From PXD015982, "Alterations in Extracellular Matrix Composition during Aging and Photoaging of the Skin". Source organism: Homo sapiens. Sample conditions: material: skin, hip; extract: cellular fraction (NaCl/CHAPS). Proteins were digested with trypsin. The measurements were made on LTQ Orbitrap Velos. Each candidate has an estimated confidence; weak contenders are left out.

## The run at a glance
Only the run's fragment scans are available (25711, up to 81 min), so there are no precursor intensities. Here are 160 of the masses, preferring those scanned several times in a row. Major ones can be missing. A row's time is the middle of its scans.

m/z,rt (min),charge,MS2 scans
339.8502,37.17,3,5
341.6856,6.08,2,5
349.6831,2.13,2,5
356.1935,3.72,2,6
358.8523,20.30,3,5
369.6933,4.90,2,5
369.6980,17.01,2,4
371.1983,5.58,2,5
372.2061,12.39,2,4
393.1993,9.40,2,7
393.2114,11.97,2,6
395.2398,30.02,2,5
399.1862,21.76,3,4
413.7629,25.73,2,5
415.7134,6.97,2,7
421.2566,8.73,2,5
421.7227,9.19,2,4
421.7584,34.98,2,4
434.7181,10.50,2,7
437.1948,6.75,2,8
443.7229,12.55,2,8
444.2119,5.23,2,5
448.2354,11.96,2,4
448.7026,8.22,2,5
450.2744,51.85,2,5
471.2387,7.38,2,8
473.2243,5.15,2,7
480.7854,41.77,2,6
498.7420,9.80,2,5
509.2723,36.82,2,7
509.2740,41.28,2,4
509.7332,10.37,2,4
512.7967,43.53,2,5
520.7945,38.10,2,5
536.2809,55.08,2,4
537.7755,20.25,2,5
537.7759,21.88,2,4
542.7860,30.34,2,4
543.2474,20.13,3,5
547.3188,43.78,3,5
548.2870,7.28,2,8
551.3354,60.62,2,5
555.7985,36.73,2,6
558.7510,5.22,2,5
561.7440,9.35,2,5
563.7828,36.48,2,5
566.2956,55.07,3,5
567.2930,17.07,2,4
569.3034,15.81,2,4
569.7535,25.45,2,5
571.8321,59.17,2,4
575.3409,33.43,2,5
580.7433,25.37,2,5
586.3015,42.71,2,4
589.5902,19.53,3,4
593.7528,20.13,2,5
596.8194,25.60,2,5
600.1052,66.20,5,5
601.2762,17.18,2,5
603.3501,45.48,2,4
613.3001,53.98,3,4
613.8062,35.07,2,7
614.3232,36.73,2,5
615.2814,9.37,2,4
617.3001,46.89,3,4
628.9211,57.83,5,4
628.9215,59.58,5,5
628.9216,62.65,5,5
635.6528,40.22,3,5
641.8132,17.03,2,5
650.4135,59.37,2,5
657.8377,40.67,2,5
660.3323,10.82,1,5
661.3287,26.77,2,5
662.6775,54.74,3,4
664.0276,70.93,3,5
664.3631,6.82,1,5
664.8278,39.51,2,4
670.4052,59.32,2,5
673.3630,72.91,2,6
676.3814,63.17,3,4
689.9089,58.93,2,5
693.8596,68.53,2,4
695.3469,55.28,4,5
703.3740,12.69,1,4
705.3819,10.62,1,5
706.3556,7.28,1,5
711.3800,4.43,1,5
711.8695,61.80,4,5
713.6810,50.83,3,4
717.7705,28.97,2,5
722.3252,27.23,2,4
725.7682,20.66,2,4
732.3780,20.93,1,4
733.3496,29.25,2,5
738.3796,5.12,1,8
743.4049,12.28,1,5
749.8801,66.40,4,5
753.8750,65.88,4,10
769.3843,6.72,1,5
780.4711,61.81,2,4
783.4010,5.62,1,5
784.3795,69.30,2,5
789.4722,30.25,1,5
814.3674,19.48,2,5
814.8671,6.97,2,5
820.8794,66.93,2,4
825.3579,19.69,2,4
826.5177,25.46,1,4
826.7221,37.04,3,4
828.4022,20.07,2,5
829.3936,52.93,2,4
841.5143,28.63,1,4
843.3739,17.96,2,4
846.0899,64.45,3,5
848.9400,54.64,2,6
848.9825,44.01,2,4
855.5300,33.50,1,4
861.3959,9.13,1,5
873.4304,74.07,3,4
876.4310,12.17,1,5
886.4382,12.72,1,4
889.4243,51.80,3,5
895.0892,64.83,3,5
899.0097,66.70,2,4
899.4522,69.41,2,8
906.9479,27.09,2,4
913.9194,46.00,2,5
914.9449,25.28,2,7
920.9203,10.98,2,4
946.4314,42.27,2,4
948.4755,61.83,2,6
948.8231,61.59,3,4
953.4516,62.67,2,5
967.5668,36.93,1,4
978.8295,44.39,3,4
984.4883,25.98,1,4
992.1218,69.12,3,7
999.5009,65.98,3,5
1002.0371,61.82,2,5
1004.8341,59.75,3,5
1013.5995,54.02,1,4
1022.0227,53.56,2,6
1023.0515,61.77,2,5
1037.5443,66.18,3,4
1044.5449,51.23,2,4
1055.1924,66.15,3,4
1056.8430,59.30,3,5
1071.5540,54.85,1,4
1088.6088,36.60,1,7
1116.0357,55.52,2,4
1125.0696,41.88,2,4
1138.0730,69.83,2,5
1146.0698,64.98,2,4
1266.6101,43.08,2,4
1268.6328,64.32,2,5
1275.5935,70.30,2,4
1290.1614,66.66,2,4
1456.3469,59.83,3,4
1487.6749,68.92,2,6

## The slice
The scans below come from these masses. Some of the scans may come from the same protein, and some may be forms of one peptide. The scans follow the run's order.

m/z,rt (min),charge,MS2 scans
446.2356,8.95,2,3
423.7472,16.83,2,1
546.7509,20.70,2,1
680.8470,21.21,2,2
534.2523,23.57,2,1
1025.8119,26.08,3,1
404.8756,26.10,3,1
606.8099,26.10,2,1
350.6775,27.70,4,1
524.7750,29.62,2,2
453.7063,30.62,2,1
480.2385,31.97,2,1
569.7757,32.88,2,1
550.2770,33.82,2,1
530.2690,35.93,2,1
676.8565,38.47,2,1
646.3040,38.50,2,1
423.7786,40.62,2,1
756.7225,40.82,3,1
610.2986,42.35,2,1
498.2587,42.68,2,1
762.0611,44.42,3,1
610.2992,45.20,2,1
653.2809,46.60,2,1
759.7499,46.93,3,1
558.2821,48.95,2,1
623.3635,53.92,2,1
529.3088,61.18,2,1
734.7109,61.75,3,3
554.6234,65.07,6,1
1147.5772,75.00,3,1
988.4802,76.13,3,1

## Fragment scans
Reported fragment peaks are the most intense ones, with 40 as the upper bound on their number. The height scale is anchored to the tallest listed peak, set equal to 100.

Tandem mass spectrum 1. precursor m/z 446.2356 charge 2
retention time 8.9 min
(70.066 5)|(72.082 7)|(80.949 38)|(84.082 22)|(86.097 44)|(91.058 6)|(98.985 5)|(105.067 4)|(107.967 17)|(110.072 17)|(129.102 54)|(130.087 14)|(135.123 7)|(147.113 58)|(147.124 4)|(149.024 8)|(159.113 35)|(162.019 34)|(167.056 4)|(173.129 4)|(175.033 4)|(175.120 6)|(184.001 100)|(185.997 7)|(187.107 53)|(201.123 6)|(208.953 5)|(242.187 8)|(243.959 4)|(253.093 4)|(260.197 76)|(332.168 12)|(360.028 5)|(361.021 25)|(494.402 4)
Explained peaks: -
Interpretation: no reliable match

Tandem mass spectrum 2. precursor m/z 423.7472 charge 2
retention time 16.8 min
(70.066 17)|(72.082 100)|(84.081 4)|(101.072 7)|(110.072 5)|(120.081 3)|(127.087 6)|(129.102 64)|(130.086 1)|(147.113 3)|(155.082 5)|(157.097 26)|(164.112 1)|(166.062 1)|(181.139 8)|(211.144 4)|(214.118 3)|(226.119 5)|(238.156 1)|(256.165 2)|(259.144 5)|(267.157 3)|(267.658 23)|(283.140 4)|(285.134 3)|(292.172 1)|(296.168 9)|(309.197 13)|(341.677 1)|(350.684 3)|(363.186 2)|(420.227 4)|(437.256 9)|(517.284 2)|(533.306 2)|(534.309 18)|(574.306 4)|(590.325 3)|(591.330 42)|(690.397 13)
Explained peaks: 181.139 y1, 309.197 y3, 437.256 y4, 534.309 y5, 267.658 y5^2, 591.330 y6, 296.168 y6^2, 690.397 y7, 157.097 b2, 256.165 b3, 164.112 y1-17, 292.172 y3-17, 420.227 y4-17, 517.284 y5-17, 259.144 y5-17^2, 574.306 y6-17, 238.156 b3-18, 129.102 a2, 127.087 internal-GP-28, 155.082 internal-GP, 226.119 internal-PQ, 283.140 internal-GPQ, 70.066 imm. P, 72.082 imm. V, 101.072 imm. Q
Interpretation: GVVGPQGAR[+6.0201], probability 0.99
From: Collagen alpha-2(I) chain (COL1A2, P08123)

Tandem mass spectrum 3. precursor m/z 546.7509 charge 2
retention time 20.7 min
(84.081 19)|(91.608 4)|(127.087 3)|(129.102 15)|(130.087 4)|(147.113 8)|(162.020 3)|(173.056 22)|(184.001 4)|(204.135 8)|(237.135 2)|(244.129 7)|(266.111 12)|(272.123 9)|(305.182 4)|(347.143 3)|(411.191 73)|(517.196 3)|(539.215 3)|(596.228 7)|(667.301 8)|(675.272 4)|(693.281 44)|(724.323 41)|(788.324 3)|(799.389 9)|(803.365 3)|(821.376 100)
Explained peaks: 147.113 y1, 204.135 y2, 305.182 y3, 667.301 y7, 724.323 y8, 821.376 y9, 411.191 y9^2, 173.056 b2, 272.123 b3, 788.324 b9, 129.102 y1-18, 130.087 y1-17, 803.365 y9-18, 244.129 a3, 84.081 imm. K-17
Interpretation: DGVPGGPGETGK + a sodium ion in place of a proton (+21.982 Da) (site open), probability 0.90
From: Collagen alpha-3(VI) chain (COL6A3, P12111)

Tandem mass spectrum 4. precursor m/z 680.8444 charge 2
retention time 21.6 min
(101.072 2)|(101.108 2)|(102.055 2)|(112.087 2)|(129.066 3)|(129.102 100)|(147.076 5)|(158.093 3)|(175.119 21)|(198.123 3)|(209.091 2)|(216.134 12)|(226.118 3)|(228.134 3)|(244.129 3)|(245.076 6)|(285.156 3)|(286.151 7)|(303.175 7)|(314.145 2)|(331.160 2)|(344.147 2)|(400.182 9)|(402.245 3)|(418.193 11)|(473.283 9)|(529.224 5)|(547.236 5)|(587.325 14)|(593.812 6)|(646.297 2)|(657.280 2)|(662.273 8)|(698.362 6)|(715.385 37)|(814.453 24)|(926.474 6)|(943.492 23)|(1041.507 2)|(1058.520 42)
Explained peaks: 175.119 y1, 303.175 y2, 402.245 y3, 473.283 y4, 587.325 y5, 715.385 y6, 814.453 y7, 943.492 y8, 593.812 y10^2, 418.193 b4, 547.236 b5, 1058.520 b10, 158.093 y1-17, 286.151 y2-17, 698.362 y6-17, 926.474 y8-17, 285.156 b3-18, 400.182 b4-18, 529.224 b5-18, 147.076 a2, 198.123 internal-SK-18, 216.134 internal-SK, 228.134 internal-VQ, 244.129 internal-KD, 245.076 internal-DE, 314.145 internal-QNA, 331.160 internal-SKD, 344.147 internal-DEV, 101.072 imm. Q, 101.108 imm. K, 102.055 imm. E, 112.087 imm. R-17
Interpretation: SSKDEVQNAVQR, probability 0.99
From: Collagen alpha-3(VI) chain (COL6A3, P12111)

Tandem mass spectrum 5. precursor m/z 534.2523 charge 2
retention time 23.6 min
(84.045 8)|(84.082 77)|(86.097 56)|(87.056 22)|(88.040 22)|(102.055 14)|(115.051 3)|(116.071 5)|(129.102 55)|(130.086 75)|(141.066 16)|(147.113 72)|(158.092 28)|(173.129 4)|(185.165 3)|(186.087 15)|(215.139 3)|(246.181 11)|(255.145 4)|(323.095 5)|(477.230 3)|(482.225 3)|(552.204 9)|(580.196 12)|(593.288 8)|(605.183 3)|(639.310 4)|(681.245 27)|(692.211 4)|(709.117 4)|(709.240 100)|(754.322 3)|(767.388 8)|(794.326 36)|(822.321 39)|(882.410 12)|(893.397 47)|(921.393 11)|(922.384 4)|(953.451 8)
Explained peaks: 147.113 y1, 246.181 y2, 882.410 y7, 953.451 y8, 477.230 y8^2, 186.087 b2, 323.095 b3, 580.196 b5, 709.240 b6, 822.321 b7, 921.393 b8, 129.102 y1-18, 130.086 y1-17, 692.211 b6-17, 87.056 a1, 158.092 a2, 552.204 a5, 681.245 a6, 794.326 a7, 893.397 a8, 84.045 imm. E-18, 84.082 imm. K-17, 86.097 imm. L/I, 102.055 imm. E
Interpretation: NADQEELVK and a sodium ion in place of a proton (+21.982 Da), position not fixed by the fragments, probability 0.90
From: Collagen alpha-3(VI) chain (COL6A3, P12111)

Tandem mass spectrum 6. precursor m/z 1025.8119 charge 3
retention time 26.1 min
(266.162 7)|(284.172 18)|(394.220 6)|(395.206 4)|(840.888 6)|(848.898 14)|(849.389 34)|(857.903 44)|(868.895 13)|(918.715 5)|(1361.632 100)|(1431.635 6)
Explained peaks: 1361.632 b11, 857.903 b14^2, 1431.635 b12-17, 848.898 b14-18^2, 849.389 b14-17^2
Interpretation: FYEYMLKGEISSHELNNVQDNEM[+15.9949]LR, probability 0.45; or FYEYM[+15.9949]LKGEISSHELNNVQDNEMLR, probability 0.15; or something else, probability 0.40
The peaks do not settle the modification site.
From: Sodium/hydrogen exchanger 6 (SLC9A6, Q92581), if the peptide is right

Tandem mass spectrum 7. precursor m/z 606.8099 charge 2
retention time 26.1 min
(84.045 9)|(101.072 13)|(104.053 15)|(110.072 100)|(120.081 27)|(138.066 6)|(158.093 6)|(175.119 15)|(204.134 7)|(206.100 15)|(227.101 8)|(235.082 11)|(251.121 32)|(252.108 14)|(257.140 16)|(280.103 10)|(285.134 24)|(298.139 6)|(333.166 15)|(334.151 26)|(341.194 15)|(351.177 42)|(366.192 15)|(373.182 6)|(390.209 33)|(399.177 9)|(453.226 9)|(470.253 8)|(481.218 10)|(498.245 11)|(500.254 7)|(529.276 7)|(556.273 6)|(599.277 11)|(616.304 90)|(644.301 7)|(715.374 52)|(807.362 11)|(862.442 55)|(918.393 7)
Explained peaks: 175.119 y1, 390.209 y4, 616.304 y6, 715.374 y7, 862.442 y8, 500.254 y9^2, 351.177 b3, 498.245 b4, 158.093 y1-17, 373.182 y4-17, 251.121 y5-18^2, 599.277 y6-17, 333.166 b3-18, 334.151 b3-17, 481.218 b4-17, 470.253 a4, 227.101 internal-PE, 252.108 internal-NH, 257.140 internal-HF-28, 285.134 internal-HF, 298.139 internal-PEA, 399.177 internal-NHF, 84.045 imm. E-18, 110.072 imm. H, 120.081 imm. F
Interpretation: VNHFVPEAGSR, probability 0.99
From: Collagen alpha-3(VI) chain (COL6A3, P12111)

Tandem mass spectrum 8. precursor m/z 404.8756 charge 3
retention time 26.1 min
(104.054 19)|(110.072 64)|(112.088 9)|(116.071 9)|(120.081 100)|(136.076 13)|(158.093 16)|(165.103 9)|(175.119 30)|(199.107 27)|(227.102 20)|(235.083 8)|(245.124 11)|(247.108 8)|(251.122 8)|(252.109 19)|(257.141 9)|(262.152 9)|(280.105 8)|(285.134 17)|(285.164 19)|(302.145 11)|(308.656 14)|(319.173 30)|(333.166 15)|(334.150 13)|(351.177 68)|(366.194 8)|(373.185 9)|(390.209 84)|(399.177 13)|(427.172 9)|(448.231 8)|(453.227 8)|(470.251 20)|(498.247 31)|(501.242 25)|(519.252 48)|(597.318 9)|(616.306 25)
Same neutral mass as scan 7, at another charge and at about the same time. Recurring here: scan 7's b3, b4, y1, y4 and y6.
Explained peaks: 175.119 y1, 262.152 y2, 319.173 y3, 390.209 y4, 519.252 y5, 616.306 y6, 308.656 y6^2, 351.177 b3, 498.247 b4, 597.318 b5, 158.093 y1-17, 245.124 y2-17, 302.145 y3-17, 373.185 y4-17, 501.242 y5-18, 251.122 y5-18^2, 333.166 b3-18, 334.150 b3-17, 470.251 a4, 199.107 internal-PE-28, 227.102 internal-PE, 252.109 internal-NH, 257.141 internal-HF-28, 285.134 internal-HF, 399.177 internal-NHF, 110.072 imm. H, 112.088 imm. R-17, 120.081 imm. F
Interpretation: VNHFVPEAGSR, probability 0.99
From: Collagen alpha-3(VI) chain (COL6A3, P12111)

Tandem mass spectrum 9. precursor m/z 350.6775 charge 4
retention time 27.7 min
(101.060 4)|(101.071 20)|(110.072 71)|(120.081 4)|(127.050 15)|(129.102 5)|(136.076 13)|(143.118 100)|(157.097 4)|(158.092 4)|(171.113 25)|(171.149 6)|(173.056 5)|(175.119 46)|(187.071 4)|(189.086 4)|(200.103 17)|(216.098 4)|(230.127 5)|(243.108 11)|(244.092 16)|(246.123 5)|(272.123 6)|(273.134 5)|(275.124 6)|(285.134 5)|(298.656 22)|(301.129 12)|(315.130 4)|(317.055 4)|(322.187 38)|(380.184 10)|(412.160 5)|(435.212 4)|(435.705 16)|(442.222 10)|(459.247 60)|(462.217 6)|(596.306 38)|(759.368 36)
Explained peaks: 175.119 y1, 322.187 y2, 459.247 y3, 230.127 y3^2, 596.306 y4, 298.656 y4^2, 759.368 y5, 380.184 y5^2, 171.113 b2, 158.092 y1-17, 435.705 y6-17^2, 143.118 a2, 129.102 internal-VG-28, 157.097 internal-VG, 173.056 internal-GD, 187.071 internal-DA, 200.103 internal-AQ, 244.092 internal-GDA, 272.123 internal-VGD, 273.134 internal-YH-28, 275.124 internal-HH, 285.134 internal-HF, 301.129 internal-YH, 315.130 internal-DAQ, 101.071 imm. Q, 110.072 imm. H, 120.081 imm. F, 136.076 imm. Y
Interpretation: AVVGDAQYHHFR, probability 0.99
From: Galectin-7 (LGALS7, P47929)

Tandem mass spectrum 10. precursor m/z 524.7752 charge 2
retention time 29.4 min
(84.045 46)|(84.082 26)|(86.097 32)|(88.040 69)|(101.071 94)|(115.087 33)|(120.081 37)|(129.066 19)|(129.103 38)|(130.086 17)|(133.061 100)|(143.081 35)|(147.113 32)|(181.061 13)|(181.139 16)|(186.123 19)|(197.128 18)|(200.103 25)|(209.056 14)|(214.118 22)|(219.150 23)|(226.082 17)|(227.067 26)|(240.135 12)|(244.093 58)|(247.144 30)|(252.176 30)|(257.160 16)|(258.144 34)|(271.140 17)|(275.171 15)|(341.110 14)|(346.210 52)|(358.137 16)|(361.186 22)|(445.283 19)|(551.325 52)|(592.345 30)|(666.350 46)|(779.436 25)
Explained peaks: 147.113 y1, 275.171 y2, 346.210 y3, 592.345 y5, 244.093 b2, 358.137 b3, 129.103 y1-18, 130.086 y1-17, 257.160 y2-18, 258.144 y2-17, 226.082 b2-18, 227.067 b2-17, 341.110 b3-17, 88.040 a1, 361.186 internal-NVF, 84.045 imm. Q-17, 84.082 imm. K-17, 101.071 imm. Q, 120.081 imm. F
Interpretation: DQNVFVAQK, probability 0.99
From: Collagen alpha-3(VI) chain (COL6A3, P12111)

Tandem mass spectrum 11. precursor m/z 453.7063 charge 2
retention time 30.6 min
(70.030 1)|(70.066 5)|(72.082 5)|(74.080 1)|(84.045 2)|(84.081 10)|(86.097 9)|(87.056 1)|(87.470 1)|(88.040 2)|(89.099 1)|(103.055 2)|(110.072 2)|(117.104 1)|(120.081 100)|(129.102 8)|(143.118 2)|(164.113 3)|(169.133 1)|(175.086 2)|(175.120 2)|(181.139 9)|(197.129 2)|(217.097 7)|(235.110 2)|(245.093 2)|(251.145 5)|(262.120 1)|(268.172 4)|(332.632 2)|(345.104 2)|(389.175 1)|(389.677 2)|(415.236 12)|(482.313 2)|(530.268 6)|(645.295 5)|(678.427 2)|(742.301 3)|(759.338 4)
Explained peaks: 181.139 y1, 268.172 y2, 415.236 y3, 530.268 y4, 645.295 y5, 759.338 y6, 262.120 b2, 164.113 y1-17, 251.145 y2-17, 245.093 b2-17, 217.097 internal-FS-18, 235.110 internal-FS, 345.104 internal-NDD, 87.056 imm. N, 88.040 imm. D, 120.081 imm. F
Interpretation: FNDDFSR[+6.0201], probability 0.99
From: Beta-galactosidase (lacZ, P00722, Escherichia coli)

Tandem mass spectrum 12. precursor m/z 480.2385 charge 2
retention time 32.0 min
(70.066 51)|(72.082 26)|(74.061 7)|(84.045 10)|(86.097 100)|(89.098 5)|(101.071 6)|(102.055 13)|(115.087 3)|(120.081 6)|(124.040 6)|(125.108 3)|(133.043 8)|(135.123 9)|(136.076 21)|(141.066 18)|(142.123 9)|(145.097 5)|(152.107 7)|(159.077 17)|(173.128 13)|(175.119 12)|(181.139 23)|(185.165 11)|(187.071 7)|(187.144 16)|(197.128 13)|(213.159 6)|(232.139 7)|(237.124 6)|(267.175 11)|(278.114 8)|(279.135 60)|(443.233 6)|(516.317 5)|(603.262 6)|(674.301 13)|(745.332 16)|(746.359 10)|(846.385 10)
Explained peaks: 181.139 y1, 443.233 y3, 603.262 y4, 674.301 y5, 745.332 y6, 846.385 y7, 197.128 b2-18, 187.144 a2, 74.061 imm. T, 86.097 imm. L/I, 120.081 imm. F, 133.043 imm. C(cam)
Interpretation: LTAAC[+57.0215]FDR[+6.0201], probability 0.99
From: Beta-galactosidase (lacZ, P00722, Escherichia coli)

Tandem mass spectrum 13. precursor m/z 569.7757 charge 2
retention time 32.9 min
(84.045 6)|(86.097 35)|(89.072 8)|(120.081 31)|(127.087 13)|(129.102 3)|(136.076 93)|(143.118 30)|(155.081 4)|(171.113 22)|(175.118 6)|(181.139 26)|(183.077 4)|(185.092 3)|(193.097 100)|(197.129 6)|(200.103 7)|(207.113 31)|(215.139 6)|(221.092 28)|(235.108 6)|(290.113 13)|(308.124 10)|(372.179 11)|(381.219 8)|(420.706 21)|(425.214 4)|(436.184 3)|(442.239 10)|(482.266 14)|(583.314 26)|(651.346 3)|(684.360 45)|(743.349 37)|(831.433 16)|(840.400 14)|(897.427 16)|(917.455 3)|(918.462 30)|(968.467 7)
Explained peaks: 181.139 y1, 381.219 y3, 482.266 y4, 583.314 y5, 684.360 y6, 831.433 y7, 918.462 y8, 221.092 b2, 308.124 b3, 290.113 b3-18, 193.097 a2, 207.113 internal-SF-28, 235.108 internal-SF, 84.045 imm. E-18, 120.081 imm. F, 136.076 imm. Y
Interpretation: GYSFTTTAER[+6.0201], probability 0.99
From: Actin, cytoplasmic 1 (ACTB, P60709) (or a close relative)

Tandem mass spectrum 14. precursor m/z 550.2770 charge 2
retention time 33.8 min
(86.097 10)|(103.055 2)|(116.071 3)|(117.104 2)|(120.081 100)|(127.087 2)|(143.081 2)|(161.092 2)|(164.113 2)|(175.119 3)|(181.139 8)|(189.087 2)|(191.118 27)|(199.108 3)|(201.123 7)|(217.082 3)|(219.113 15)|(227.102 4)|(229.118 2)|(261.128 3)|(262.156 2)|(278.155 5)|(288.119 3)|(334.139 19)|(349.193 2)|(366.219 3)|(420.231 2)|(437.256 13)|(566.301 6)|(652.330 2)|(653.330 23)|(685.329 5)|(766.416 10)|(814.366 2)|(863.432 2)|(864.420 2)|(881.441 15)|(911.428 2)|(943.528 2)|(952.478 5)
Explained peaks: 181.139 y1, 366.219 y3, 437.256 y4, 566.301 y5, 653.330 y6, 766.416 y7, 881.441 y8, 952.478 y9, 219.113 b2, 334.139 b3, 164.113 y1-17, 278.155 y2-17, 349.193 y3-17, 420.231 y4-17, 863.432 y8-18, 864.420 y8-17, 191.118 a2, 143.081 internal-AA, 189.087 internal-SE-28, 201.123 internal-LS, 217.082 internal-SE, 229.118 internal-DL, 288.119 internal-SEA, 86.097 imm. L/I, 120.081 imm. F
Interpretation: FADLSEAANR[+6.0201], probability 0.99
From: Vimentin (VIM, P08670)

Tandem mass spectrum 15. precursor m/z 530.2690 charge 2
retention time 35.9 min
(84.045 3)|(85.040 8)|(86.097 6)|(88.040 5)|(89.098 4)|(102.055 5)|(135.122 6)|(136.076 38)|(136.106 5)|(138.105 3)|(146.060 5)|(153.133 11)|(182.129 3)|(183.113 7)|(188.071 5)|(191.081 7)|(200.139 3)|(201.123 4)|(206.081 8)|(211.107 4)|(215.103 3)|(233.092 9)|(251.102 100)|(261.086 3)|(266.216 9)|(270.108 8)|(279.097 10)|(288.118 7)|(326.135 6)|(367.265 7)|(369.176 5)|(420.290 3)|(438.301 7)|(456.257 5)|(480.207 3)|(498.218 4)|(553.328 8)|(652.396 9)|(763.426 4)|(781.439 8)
Explained peaks: 153.133 y1, 266.216 y2, 367.265 y3, 438.301 y4, 553.328 y5, 652.396 y6, 781.439 y7, 279.097 b2, 135.122 y1-18, 136.106 y1-17, 420.290 y4-18, 763.426 y7-18, 261.086 b2-18, 88.040 a1, 251.102 a2, 215.103 internal-VD, 270.108 internal-DAT-18, 288.118 internal-DAT, 84.045 imm. E-18, 86.097 imm. L/I, 102.055 imm. E, 136.076 imm. Y
Interpretation: DYEVDATLK[+6.0201], probability 0.99
From: Collagen alpha-2(I) chain (COL1A2, P08123)

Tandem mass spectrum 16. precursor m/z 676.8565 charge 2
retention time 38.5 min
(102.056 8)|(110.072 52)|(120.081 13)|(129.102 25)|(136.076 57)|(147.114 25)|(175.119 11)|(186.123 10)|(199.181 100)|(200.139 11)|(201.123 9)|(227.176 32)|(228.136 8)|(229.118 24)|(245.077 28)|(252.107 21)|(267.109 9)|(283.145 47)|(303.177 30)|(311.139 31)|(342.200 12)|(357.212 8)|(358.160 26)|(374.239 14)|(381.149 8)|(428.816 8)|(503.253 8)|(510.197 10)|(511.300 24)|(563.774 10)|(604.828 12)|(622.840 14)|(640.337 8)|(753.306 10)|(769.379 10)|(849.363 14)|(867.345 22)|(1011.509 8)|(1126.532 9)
Explained peaks: 147.114 y1, 374.239 y3, 511.300 y4, 640.337 y5, 769.379 y6, 1011.509 y8, 1126.532 y9, 563.774 y9^2, 227.176 b2, 342.200 b3, 129.102 y1-18, 357.212 y3-17, 199.181 a2, 358.160 internal-LDE, 381.149 internal-EHN, 510.197 internal-EEHN, 102.056 imm. E, 110.072 imm. H
Interpretation: ILDEIEEHNIK, probability 0.99
From: Septin-2 (SEPTIN2, Q15019)

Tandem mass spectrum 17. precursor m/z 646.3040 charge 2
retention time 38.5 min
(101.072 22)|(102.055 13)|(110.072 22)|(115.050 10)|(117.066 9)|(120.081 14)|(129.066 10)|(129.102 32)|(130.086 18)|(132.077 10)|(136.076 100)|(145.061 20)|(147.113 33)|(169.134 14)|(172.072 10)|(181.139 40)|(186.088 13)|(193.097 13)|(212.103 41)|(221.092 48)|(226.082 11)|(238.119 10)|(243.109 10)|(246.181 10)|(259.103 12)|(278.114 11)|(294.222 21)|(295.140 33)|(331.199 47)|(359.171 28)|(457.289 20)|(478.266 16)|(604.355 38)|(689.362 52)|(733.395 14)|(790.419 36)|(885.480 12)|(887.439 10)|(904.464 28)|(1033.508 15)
Explained peaks: 181.139 y1, 294.222 y2, 457.289 y3, 604.355 y4, 733.395 y5, 790.419 y6, 904.464 y7, 1033.508 y8, 145.061 b2, 259.103 b3, 887.439 y7-17, 117.066 a2, 172.072 internal-GN, 102.055 imm. E, 120.081 imm. F, 136.076 imm. Y
Interpretation: SGNENGEFYLR[+6.0201], probability 0.99
From: EGF-containing fibulin-like extracellular matrix protein 1 (EFEMP1, Q12805)

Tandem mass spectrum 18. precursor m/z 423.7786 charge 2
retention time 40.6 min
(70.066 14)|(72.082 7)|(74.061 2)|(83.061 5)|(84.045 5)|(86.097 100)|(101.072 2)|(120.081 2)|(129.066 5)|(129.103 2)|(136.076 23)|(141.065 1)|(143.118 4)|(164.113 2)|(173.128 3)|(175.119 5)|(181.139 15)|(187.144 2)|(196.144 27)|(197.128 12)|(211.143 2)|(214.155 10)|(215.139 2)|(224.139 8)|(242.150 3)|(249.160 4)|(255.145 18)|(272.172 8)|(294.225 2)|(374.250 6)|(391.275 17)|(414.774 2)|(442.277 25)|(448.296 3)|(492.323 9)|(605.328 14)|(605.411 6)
Explained peaks: 181.139 y1, 294.225 y2, 391.275 y3, 492.323 y4, 605.411 y5, 242.150 b2, 164.113 y1-17, 374.250 y3-17, 224.139 b2-18, 101.072 a1, 214.155 a2, 414.774 p-18^2, 187.144 internal-LT-28, 197.128 internal-LT-18, 211.143 internal-PL, 215.139 internal-LT, 70.066 imm. P, 74.061 imm. T, 84.045 imm. Q-17, 86.097 imm. L/I
Interpretation: QLLTPLR[+6.0201], probability 0.99
From: Beta-galactosidase (lacZ, P00722, Escherichia coli)

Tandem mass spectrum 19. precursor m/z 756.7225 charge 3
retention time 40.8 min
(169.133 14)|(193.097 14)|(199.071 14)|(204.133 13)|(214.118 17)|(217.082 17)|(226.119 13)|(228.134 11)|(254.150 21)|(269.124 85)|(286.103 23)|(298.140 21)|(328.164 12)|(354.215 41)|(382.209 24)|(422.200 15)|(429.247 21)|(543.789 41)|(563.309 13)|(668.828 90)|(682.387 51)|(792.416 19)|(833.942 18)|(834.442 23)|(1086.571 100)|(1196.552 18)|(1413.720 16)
Explained peaks: 204.133 y2, 429.247 y5, 682.387 y8, 1086.571 y12, 543.789 y12^2, 1413.720 y17, 833.942 y20^2, 354.215 y4-18, 193.097 a2, 226.119 internal-GPA, 228.134 internal-VGA, 254.150 internal-GPV, 269.124 internal-PGN, 382.209 internal-PGNI, 834.442 y20^2 M+1
Interpretation: GYPGNIGPVGAAGAP[+15.9949]GPHGPVGPAGK, probability 0.35; or something else, probability 0.65
From: Collagen alpha-2(I) chain (COL1A2, P08123), if the peptide is right

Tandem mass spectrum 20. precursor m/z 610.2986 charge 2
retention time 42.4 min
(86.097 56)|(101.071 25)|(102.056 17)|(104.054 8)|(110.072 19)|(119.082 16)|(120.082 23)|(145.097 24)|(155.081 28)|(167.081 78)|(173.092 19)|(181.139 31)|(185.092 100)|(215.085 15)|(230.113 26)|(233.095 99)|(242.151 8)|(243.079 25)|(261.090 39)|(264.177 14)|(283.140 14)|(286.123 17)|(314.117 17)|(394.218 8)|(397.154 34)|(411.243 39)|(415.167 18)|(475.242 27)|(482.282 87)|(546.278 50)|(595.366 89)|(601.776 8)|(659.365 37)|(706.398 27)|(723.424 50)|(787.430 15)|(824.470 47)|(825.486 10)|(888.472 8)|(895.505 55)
Explained peaks: 181.139 y1, 475.242 y3, 546.278 y4, 659.365 y5, 787.430 y6, 394.218 y6^2, 888.472 y7, 261.090 b2, 264.177 y2-64, 411.243 y3-64, 482.282 y4-64, 595.366 y5-64, 723.424 y6-64, 824.470 y7-64, 895.505 y8-64, 243.079 b2-18, 314.117 b3-18, 415.167 b4-18, 102.056 a1, 233.095 a2, 86.097 imm. L/I, 101.071 imm. Q, 104.054 imm. M, 120.082 imm. F
Interpretation: EMATQLAFM[+15.9949]R[+6.0201], probability 0.99
From: Collagen alpha-2(I) chain (COL1A2, P08123)

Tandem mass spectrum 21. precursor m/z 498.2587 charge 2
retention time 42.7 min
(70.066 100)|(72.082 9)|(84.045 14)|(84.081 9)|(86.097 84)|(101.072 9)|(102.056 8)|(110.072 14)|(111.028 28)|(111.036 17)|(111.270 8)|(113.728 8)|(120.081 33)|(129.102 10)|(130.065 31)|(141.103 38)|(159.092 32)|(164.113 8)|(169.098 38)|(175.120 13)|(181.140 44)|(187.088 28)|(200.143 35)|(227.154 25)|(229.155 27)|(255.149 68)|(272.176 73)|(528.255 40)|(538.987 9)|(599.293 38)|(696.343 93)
Explained peaks: 181.140 y1, 528.255 y4, 696.343 y6, 599.293 b5, 164.113 y1-17, 272.176 a2, 141.103 internal-PA-28, 169.098 internal-PA, 70.066 imm. P, 84.045 imm. E-18, 86.097 imm. L/I, 102.056 imm. E, 159.092 imm. W
Interpretation: WLPAMSER[+6.0201], probability 0.98
From: Beta-galactosidase (lacZ, P00722, Escherichia coli)

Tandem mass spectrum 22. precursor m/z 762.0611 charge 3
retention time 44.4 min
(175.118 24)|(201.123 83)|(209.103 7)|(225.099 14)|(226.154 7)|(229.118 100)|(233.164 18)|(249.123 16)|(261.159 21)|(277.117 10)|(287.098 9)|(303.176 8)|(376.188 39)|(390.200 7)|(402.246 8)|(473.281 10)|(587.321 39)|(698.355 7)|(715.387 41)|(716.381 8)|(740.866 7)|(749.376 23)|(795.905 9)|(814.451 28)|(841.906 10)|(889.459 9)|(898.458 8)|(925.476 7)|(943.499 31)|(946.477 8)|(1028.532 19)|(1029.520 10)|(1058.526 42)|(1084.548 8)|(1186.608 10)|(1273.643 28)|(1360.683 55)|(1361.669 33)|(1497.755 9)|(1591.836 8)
Against scan 4, the neutral mass is about 923.49 Da heavier. The peaks in common include that scan's y1, y2, y3, y4, y5, y6, y7 and y8.
Explained peaks: 175.118 y1, 303.176 y2, 402.246 y3, 473.281 y4, 587.321 y5, 715.387 y6, 814.451 y7, 943.499 y8, 1058.526 y9, 1186.608 y10, 1273.643 y11, 1360.683 y12, 1497.755 y13, 749.376 y13^2, 841.906 y15^2, 898.458 y16^2, 1028.532 y18^2, 229.118 b2, 376.188 b3, 698.355 y6-17, 925.476 y8-18, 740.866 y13-17^2, 889.459 y16-18^2, 946.477 y17-17^2, 1084.548 y19-17^2, 201.123 a2, 209.103 internal-AH, 225.099 internal-HS, 233.164 internal-FL-28, 249.123 internal-EF-28, 261.159 internal-FL, 277.117 internal-EF, 390.200 internal-EFL
Interpretation: VEFLLNAHSSKDEVQNAVQR, probability 0.99
From: Collagen alpha-3(VI) chain (COL6A3, P12111)

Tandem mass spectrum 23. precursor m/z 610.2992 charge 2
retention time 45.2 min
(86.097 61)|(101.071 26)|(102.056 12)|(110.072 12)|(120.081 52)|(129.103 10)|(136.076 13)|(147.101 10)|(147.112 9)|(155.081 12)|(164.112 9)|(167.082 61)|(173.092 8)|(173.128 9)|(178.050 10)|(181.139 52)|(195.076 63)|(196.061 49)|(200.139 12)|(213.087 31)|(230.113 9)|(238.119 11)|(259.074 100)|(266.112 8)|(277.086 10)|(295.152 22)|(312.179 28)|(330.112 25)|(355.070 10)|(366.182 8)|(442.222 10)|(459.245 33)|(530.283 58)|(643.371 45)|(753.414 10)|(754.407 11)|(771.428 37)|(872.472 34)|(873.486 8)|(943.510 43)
Explained peaks: 181.139 y1, 312.179 y2, 459.245 y3, 530.283 y4, 643.371 y5, 771.428 y6, 872.472 y7, 943.510 y8, 277.086 b2, 164.112 y1-17, 295.152 y2-17, 442.222 y3-17, 754.407 y6-17, 213.087 b2-64, 259.074 b2-18, 330.112 b3-18, 102.056 a1, 155.081 internal-AT-18, 173.092 internal-AT, 230.113 internal-TQ, 86.097 imm. L/I, 101.071 imm. Q, 120.081 imm. F
Interpretation: EM[+15.9949]ATQLAFMR[+6.0201], probability 0.99
From: Collagen alpha-2(I) chain (COL1A2, P08123)

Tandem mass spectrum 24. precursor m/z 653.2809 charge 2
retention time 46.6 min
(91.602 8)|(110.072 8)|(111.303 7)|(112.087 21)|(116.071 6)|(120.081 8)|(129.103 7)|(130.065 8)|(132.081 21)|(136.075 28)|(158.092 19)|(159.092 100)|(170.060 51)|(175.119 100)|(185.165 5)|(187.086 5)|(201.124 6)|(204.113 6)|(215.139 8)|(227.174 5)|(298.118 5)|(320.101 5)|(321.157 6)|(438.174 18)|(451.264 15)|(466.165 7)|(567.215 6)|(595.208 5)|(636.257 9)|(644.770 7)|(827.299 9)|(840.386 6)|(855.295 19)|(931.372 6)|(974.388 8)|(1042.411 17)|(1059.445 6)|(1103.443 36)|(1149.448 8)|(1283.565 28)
Explained peaks: 175.119 y1, 451.264 y3, 840.386 y6, 466.165 b3, 595.208 b4, 855.295 b6, 158.092 y1-17, 321.157 y2-17, 974.388 y7-17, 298.118 b2-17, 438.174 a3, 567.215 a4, 827.299 a6, 644.770 p-17^2, 112.087 imm. R-17, 136.075 imm. Y, 159.092 imm. W
Interpretation: WQEEMELYR + a sodium ion in place of a proton (+21.982 Da) (site open), probability 0.90
From: Apolipoprotein A-I (APOA1, P02647)

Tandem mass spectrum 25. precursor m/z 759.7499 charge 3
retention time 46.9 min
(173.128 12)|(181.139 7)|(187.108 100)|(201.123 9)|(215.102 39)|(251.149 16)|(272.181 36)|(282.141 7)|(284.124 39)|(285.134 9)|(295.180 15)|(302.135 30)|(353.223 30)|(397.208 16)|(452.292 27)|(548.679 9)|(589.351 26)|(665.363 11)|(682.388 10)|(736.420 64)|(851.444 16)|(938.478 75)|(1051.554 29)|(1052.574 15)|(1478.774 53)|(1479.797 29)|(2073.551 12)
Explained peaks: 181.139 y1, 353.223 y3, 452.292 y4, 589.351 y5, 295.180 y5^2, 736.420 y6, 851.444 y7, 938.478 y8, 1051.554 y9, 1478.774 y13, 215.102 b2, 302.135 b3, 665.363 b6, 284.124 b3-18, 397.208 b4-18, 187.108 a2, 173.128 internal-SL-28, 201.123 internal-SL, 251.149 internal-LH, 272.181 internal-HK[+6.0201], 285.134 internal-FH
Interpretation: DVSLLHK[+6.0201]PTTQISDFHVATR[+6.0201], probability 0.99
From: Beta-galactosidase (lacZ, P00722, Escherichia coli)

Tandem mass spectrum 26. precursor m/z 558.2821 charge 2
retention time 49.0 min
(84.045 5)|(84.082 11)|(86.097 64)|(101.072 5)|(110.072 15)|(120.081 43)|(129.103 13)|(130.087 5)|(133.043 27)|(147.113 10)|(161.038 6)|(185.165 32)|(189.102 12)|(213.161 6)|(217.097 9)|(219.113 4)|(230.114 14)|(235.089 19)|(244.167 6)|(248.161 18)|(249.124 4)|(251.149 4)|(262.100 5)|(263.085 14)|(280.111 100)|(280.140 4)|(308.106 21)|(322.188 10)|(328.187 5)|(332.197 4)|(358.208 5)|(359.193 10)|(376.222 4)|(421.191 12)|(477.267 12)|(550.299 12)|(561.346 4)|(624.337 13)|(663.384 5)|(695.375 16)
Explained peaks: 147.113 y1, 248.161 y2, 376.222 y3, 477.267 y4, 624.337 y5, 695.375 y6, 308.106 b2, 421.191 b3, 129.103 y1-18, 130.087 y1-17, 358.208 y3-18, 359.193 y3-17, 133.043 a1, 280.111 a2, 219.113 internal-AF, 230.114 internal-TQ, 249.124 internal-FT, 332.197 internal-FLA, 84.045 imm. Q-17, 84.082 imm. K-17, 86.097 imm. L/I, 101.072 imm. Q, 120.081 imm. F
Interpretation: C[+57.0215]FLAFTQTK, probability 0.99
From: Tetranectin (CLEC3B, P05452)

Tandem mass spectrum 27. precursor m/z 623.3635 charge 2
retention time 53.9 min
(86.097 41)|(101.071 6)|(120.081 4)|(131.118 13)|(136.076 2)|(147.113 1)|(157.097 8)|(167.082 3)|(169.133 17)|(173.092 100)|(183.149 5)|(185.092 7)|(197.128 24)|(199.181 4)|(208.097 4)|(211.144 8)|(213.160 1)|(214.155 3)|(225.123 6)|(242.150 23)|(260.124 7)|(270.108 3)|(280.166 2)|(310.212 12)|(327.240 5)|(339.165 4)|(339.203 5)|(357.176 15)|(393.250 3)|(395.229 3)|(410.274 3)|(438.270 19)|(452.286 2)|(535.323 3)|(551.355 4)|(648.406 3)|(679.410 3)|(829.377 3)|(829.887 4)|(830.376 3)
Explained peaks: 173.092 y2, 260.124 y3, 357.176 y4, 242.150 b2, 339.203 b3, 438.270 b4, 551.355 b5, 679.410 b6, 339.165 y4-18, 225.123 b2-17, 214.155 a2, 410.274 a4, 157.097 internal-PS-28, 167.082 internal-PS-18, 169.133 internal-PV-28, 183.149 internal-PL-28, 185.092 internal-PS, 197.128 internal-PV, 211.144 internal-PL, 213.160 internal-VL, 310.212 internal-PVL, 395.229 internal-PLPS, 452.286 internal-LQPL, 535.323 internal-PVLQP, 648.406 internal-PVLQPL, 86.097 imm. L/I, 101.071 imm. Q
Interpretation: LQPVLQPLPSPG, probability 0.99
From: Collagen alpha-3(VI) chain (COL6A3, P12111)

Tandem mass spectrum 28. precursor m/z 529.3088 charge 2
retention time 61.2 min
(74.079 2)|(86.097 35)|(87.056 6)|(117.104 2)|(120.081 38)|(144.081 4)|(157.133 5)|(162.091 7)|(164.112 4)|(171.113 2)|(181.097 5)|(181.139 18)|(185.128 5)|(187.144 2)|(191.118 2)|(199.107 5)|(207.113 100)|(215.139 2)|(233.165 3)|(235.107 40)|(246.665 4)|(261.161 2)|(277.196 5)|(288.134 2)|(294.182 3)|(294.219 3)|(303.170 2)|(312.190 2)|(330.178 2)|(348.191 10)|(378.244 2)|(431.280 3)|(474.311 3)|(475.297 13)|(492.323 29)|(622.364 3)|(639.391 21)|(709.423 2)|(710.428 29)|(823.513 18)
Explained peaks: 181.139 y1, 294.219 y2, 492.323 y4, 246.665 y4^2, 639.391 y5, 710.428 y6, 823.513 y7, 235.107 b2, 348.191 b3, 164.112 y1-17, 277.196 y2-17, 378.244 y3-17, 474.311 y4-18, 475.297 y4-17, 622.364 y5-17, 330.178 b3-18, 207.113 a2, 157.133 internal-LA-28, 171.113 internal-PT-28, 181.097 internal-PT-18, 185.128 internal-LA, 187.144 internal-TL-28, 199.107 internal-PT, 215.139 internal-TL, 233.165 internal-FL-28, 261.161 internal-FL, 294.182 internal-PTL-18, 312.190 internal-PTL, 86.097 imm. L/I, 120.081 imm. F
Interpretation: SFLAFPTLR[+6.0201], probability 0.99
From: Agrin (AGRN, O00468)

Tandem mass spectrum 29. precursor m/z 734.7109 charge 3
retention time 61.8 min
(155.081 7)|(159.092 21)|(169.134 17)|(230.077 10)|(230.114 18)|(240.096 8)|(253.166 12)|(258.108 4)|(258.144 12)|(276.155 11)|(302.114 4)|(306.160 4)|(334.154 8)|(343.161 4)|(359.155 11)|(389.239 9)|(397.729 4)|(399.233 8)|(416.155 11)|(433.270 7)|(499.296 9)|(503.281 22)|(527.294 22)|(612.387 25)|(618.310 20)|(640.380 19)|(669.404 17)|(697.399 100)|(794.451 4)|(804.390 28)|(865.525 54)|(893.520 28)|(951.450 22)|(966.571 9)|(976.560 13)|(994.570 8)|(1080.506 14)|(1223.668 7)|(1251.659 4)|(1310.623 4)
Explained peaks: 276.155 y2, 389.239 y3, 503.281 y4, 618.310 y5, 804.390 y6, 951.450 y7, 1080.506 y8, 399.233 b3, 527.294 b4, 640.380 b5, 697.399 b6, 794.451 b7, 397.729 b7^2, 893.520 b8, 994.570 b9, 1251.659 b11, 258.144 y2-18, 253.166 b2-17, 976.560 b9-18, 499.296 a4, 612.387 a5, 669.404 a6, 865.525 a8, 966.571 a9, 1223.668 a11, 155.081 internal-GP, 230.077 internal-DN, 230.114 internal-TQ, 240.096 internal-EQ-18, 258.108 internal-EQ, 302.114 internal-WD, 306.160 internal-FW-28, 334.154 internal-FW, 343.161 internal-DNL, 359.155 internal-TQE, 416.155 internal-WDN, 159.092 imm. W
Interpretation: LREQLGPVTQEFWDNLEK, probability 0.99
From: Apolipoprotein A-I (APOA1, P02647)

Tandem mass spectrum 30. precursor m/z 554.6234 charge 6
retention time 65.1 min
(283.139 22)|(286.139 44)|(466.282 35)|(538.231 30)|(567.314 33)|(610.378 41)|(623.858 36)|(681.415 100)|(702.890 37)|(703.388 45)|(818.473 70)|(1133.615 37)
Explained peaks: 610.378 y4, 681.415 y5, 818.473 y6, 466.282 y7^2, 1133.615 y9, 567.314 y9^2, 623.858 y10^2, 702.890 y12^2, 286.139 b3, 283.139 internal-PNA, 703.388 y12^2 M+1
Interpretation: VADALTNAVAHVDDMPNALSALSDLHAHK[+57.0215]LR, probability 0.30; or VADALTNAVAHVDDMPNALSALSDLHAH[+57.0215]KLR, probability 0.05; or something else, probability 0.65
The peaks do not settle the modification site.
From: Hemoglobin subunit alpha (HBA1, P69905) (or a close relative), if the peptide is right

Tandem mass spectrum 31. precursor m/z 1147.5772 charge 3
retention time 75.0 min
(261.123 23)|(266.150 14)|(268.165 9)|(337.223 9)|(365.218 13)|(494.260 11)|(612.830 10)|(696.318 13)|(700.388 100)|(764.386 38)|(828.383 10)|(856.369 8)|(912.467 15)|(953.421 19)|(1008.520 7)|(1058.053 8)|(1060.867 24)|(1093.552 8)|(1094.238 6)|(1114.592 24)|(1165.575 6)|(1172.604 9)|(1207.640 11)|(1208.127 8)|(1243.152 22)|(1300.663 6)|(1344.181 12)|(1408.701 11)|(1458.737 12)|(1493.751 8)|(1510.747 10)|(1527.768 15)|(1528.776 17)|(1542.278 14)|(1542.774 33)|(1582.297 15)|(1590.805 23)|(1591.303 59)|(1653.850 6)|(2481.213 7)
Explained peaks: 700.388 y6, 912.467 y8, 612.830 y11^2, 1527.768 y14, 764.386 y14^2, 1008.520 y18^2, 1058.053 y19^2, 1114.592 y20^2, 1207.640 y22^2, 1243.152 y23^2, 1300.663 y24^2, 1344.181 y25^2, 1408.701 y26^2, 1493.751 y28^2, 1542.278 y29^2, 1590.805 y30^2, 1060.867 y30^3, 261.123 b2, 1510.747 y14-17, 1582.297 y30-17^2, 266.150 internal-PPA, 268.165 internal-PAV, 365.218 internal-PPAV, 494.260 internal-PPAVE, 1528.776 y14 M+1, 1542.774 y29^2 M+1, 1591.303 y30^2 M+1
Interpretation: YPPPAVESDAADIVFLIDSSEGVRPDGFAHIR, probability 0.90
From: Collagen alpha-3(VI) chain (COL6A3, P12111)

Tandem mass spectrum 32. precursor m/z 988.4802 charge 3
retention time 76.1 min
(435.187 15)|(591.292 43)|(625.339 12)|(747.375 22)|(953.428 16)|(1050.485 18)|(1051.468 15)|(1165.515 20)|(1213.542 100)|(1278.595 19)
Explained peaks: 435.187 y4, 591.292 y5, 747.375 y7, 1050.485 y10, 1165.515 y11, 1278.595 y12, 625.339 b6, 1213.542 b12
Interpretation: YPPPAVESDAADIVFLIDSSEGVRPDGF, probability 0.90
From: Collagen alpha-3(VI) chain (COL6A3, P12111)

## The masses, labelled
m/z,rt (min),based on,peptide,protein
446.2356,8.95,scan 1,unknown,-
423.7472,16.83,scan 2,GVVGPQGAR[+6.0201],COL1A2
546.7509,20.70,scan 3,"DGVPGGPGETGK, carrying a sodium ion in place of a proton (+21.982 Da) at an undetermined site",COL6A3
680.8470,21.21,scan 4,SSKDEVQNAVQR,COL6A3
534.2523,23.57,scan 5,"NADQEELVK, carrying a sodium ion in place of a proton (+21.982 Da) at an undetermined site",COL6A3
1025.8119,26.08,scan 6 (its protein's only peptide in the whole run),FYEYMLKGEISSHELNNVQDNEM[+15.9949]LR (only a guess),"SLC9A6, if the peptide is right (rests on one peptide)"
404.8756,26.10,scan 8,VNHFVPEAGSR,COL6A3
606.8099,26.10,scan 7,VNHFVPEAGSR,COL6A3
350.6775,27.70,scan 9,AVVGDAQYHHFR,LGALS7
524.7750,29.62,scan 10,DQNVFVAQK,COL6A3
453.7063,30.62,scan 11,FNDDFSR[+6.0201],lacZ
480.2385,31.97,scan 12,LTAAC[+57.0215]FDR[+6.0201],lacZ
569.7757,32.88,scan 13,GYSFTTTAER[+6.0201],ACTB (or a close relative)
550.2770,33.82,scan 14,FADLSEAANR[+6.0201],VIM
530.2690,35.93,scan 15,DYEVDATLK[+6.0201],COL1A2
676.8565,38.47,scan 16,ILDEIEEHNIK,SEPTIN2
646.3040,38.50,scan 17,SGNENGEFYLR[+6.0201],EFEMP1
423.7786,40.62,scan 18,QLLTPLR[+6.0201],lacZ
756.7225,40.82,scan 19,GYPGNIGPVGAAGAP[+15.9949]GPHGPVGPAGK (only a guess),"COL1A2, if the peptide is right"
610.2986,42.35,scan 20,EMATQLAFM[+15.9949]R[+6.0201],COL1A2
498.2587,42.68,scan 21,WLPAMSER[+6.0201],lacZ
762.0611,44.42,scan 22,VEFLLNAHSSKDEVQNAVQR,COL6A3
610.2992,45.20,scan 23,EM[+15.9949]ATQLAFMR[+6.0201],COL1A2
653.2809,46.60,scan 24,WQEEMELYR with a sodium ion in place of a proton (+21.982 Da); the site is not settled,APOA1
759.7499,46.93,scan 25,DVSLLHK[+6.0201]PTTQISDFHVATR[+6.0201],lacZ
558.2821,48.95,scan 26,C[+57.0215]FLAFTQTK,CLEC3B
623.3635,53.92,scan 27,LQPVLQPLPSPG,COL6A3
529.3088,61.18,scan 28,SFLAFPTLR[+6.0201],AGRN
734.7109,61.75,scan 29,LREQLGPVTQEFWDNLEK,APOA1
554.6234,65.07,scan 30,VADALTNAVAHVDDMPNALSALSDLHAHK[+57.0215]LR (only a guess),"HBA1 (or a close relative), if the peptide is right"
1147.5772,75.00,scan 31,YPPPAVESDAADIVFLIDSSEGVRPDGFAHIR,COL6A3
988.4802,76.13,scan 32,YPPPAVESDAADIVFLIDSSEGVRPDGF,COL6A3

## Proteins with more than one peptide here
- Scans 2, 15, 20 and 23: 3 peptides of Collagen alpha-2(I) chain (COL1A2, P08123). These scans cover residues 157-165, 1132-1140 and 1249-1258 of its 1366 residues. Scan 19 may belong here too.
- Scans 3, 4, 5, 7, 8, 10, 22, 27, 31 and 32: 9 peptides of Collagen alpha-3(VI) chain (COL6A3, P12111). These scans cover residues 1216-1227, 1282-1301, 1372-1380, 1425-1456, 1728-1738, 1848-1856 and 2185-2196 of its 3177 residues.
- Scans 11, 12, 18, 21 and 25: 5 peptides of Beta-galactosidase (lacZ, P00722, Escherichia coli). These scans cover residues 212-238, 433-440, 776-782 and 911-918 of its 1024 residues.
- Scans 24 and 29: 2 peptides of Apolipoprotein A-I (APOA1, P02647). These scans cover residues 84-101 and 132-140 of its 267 residues.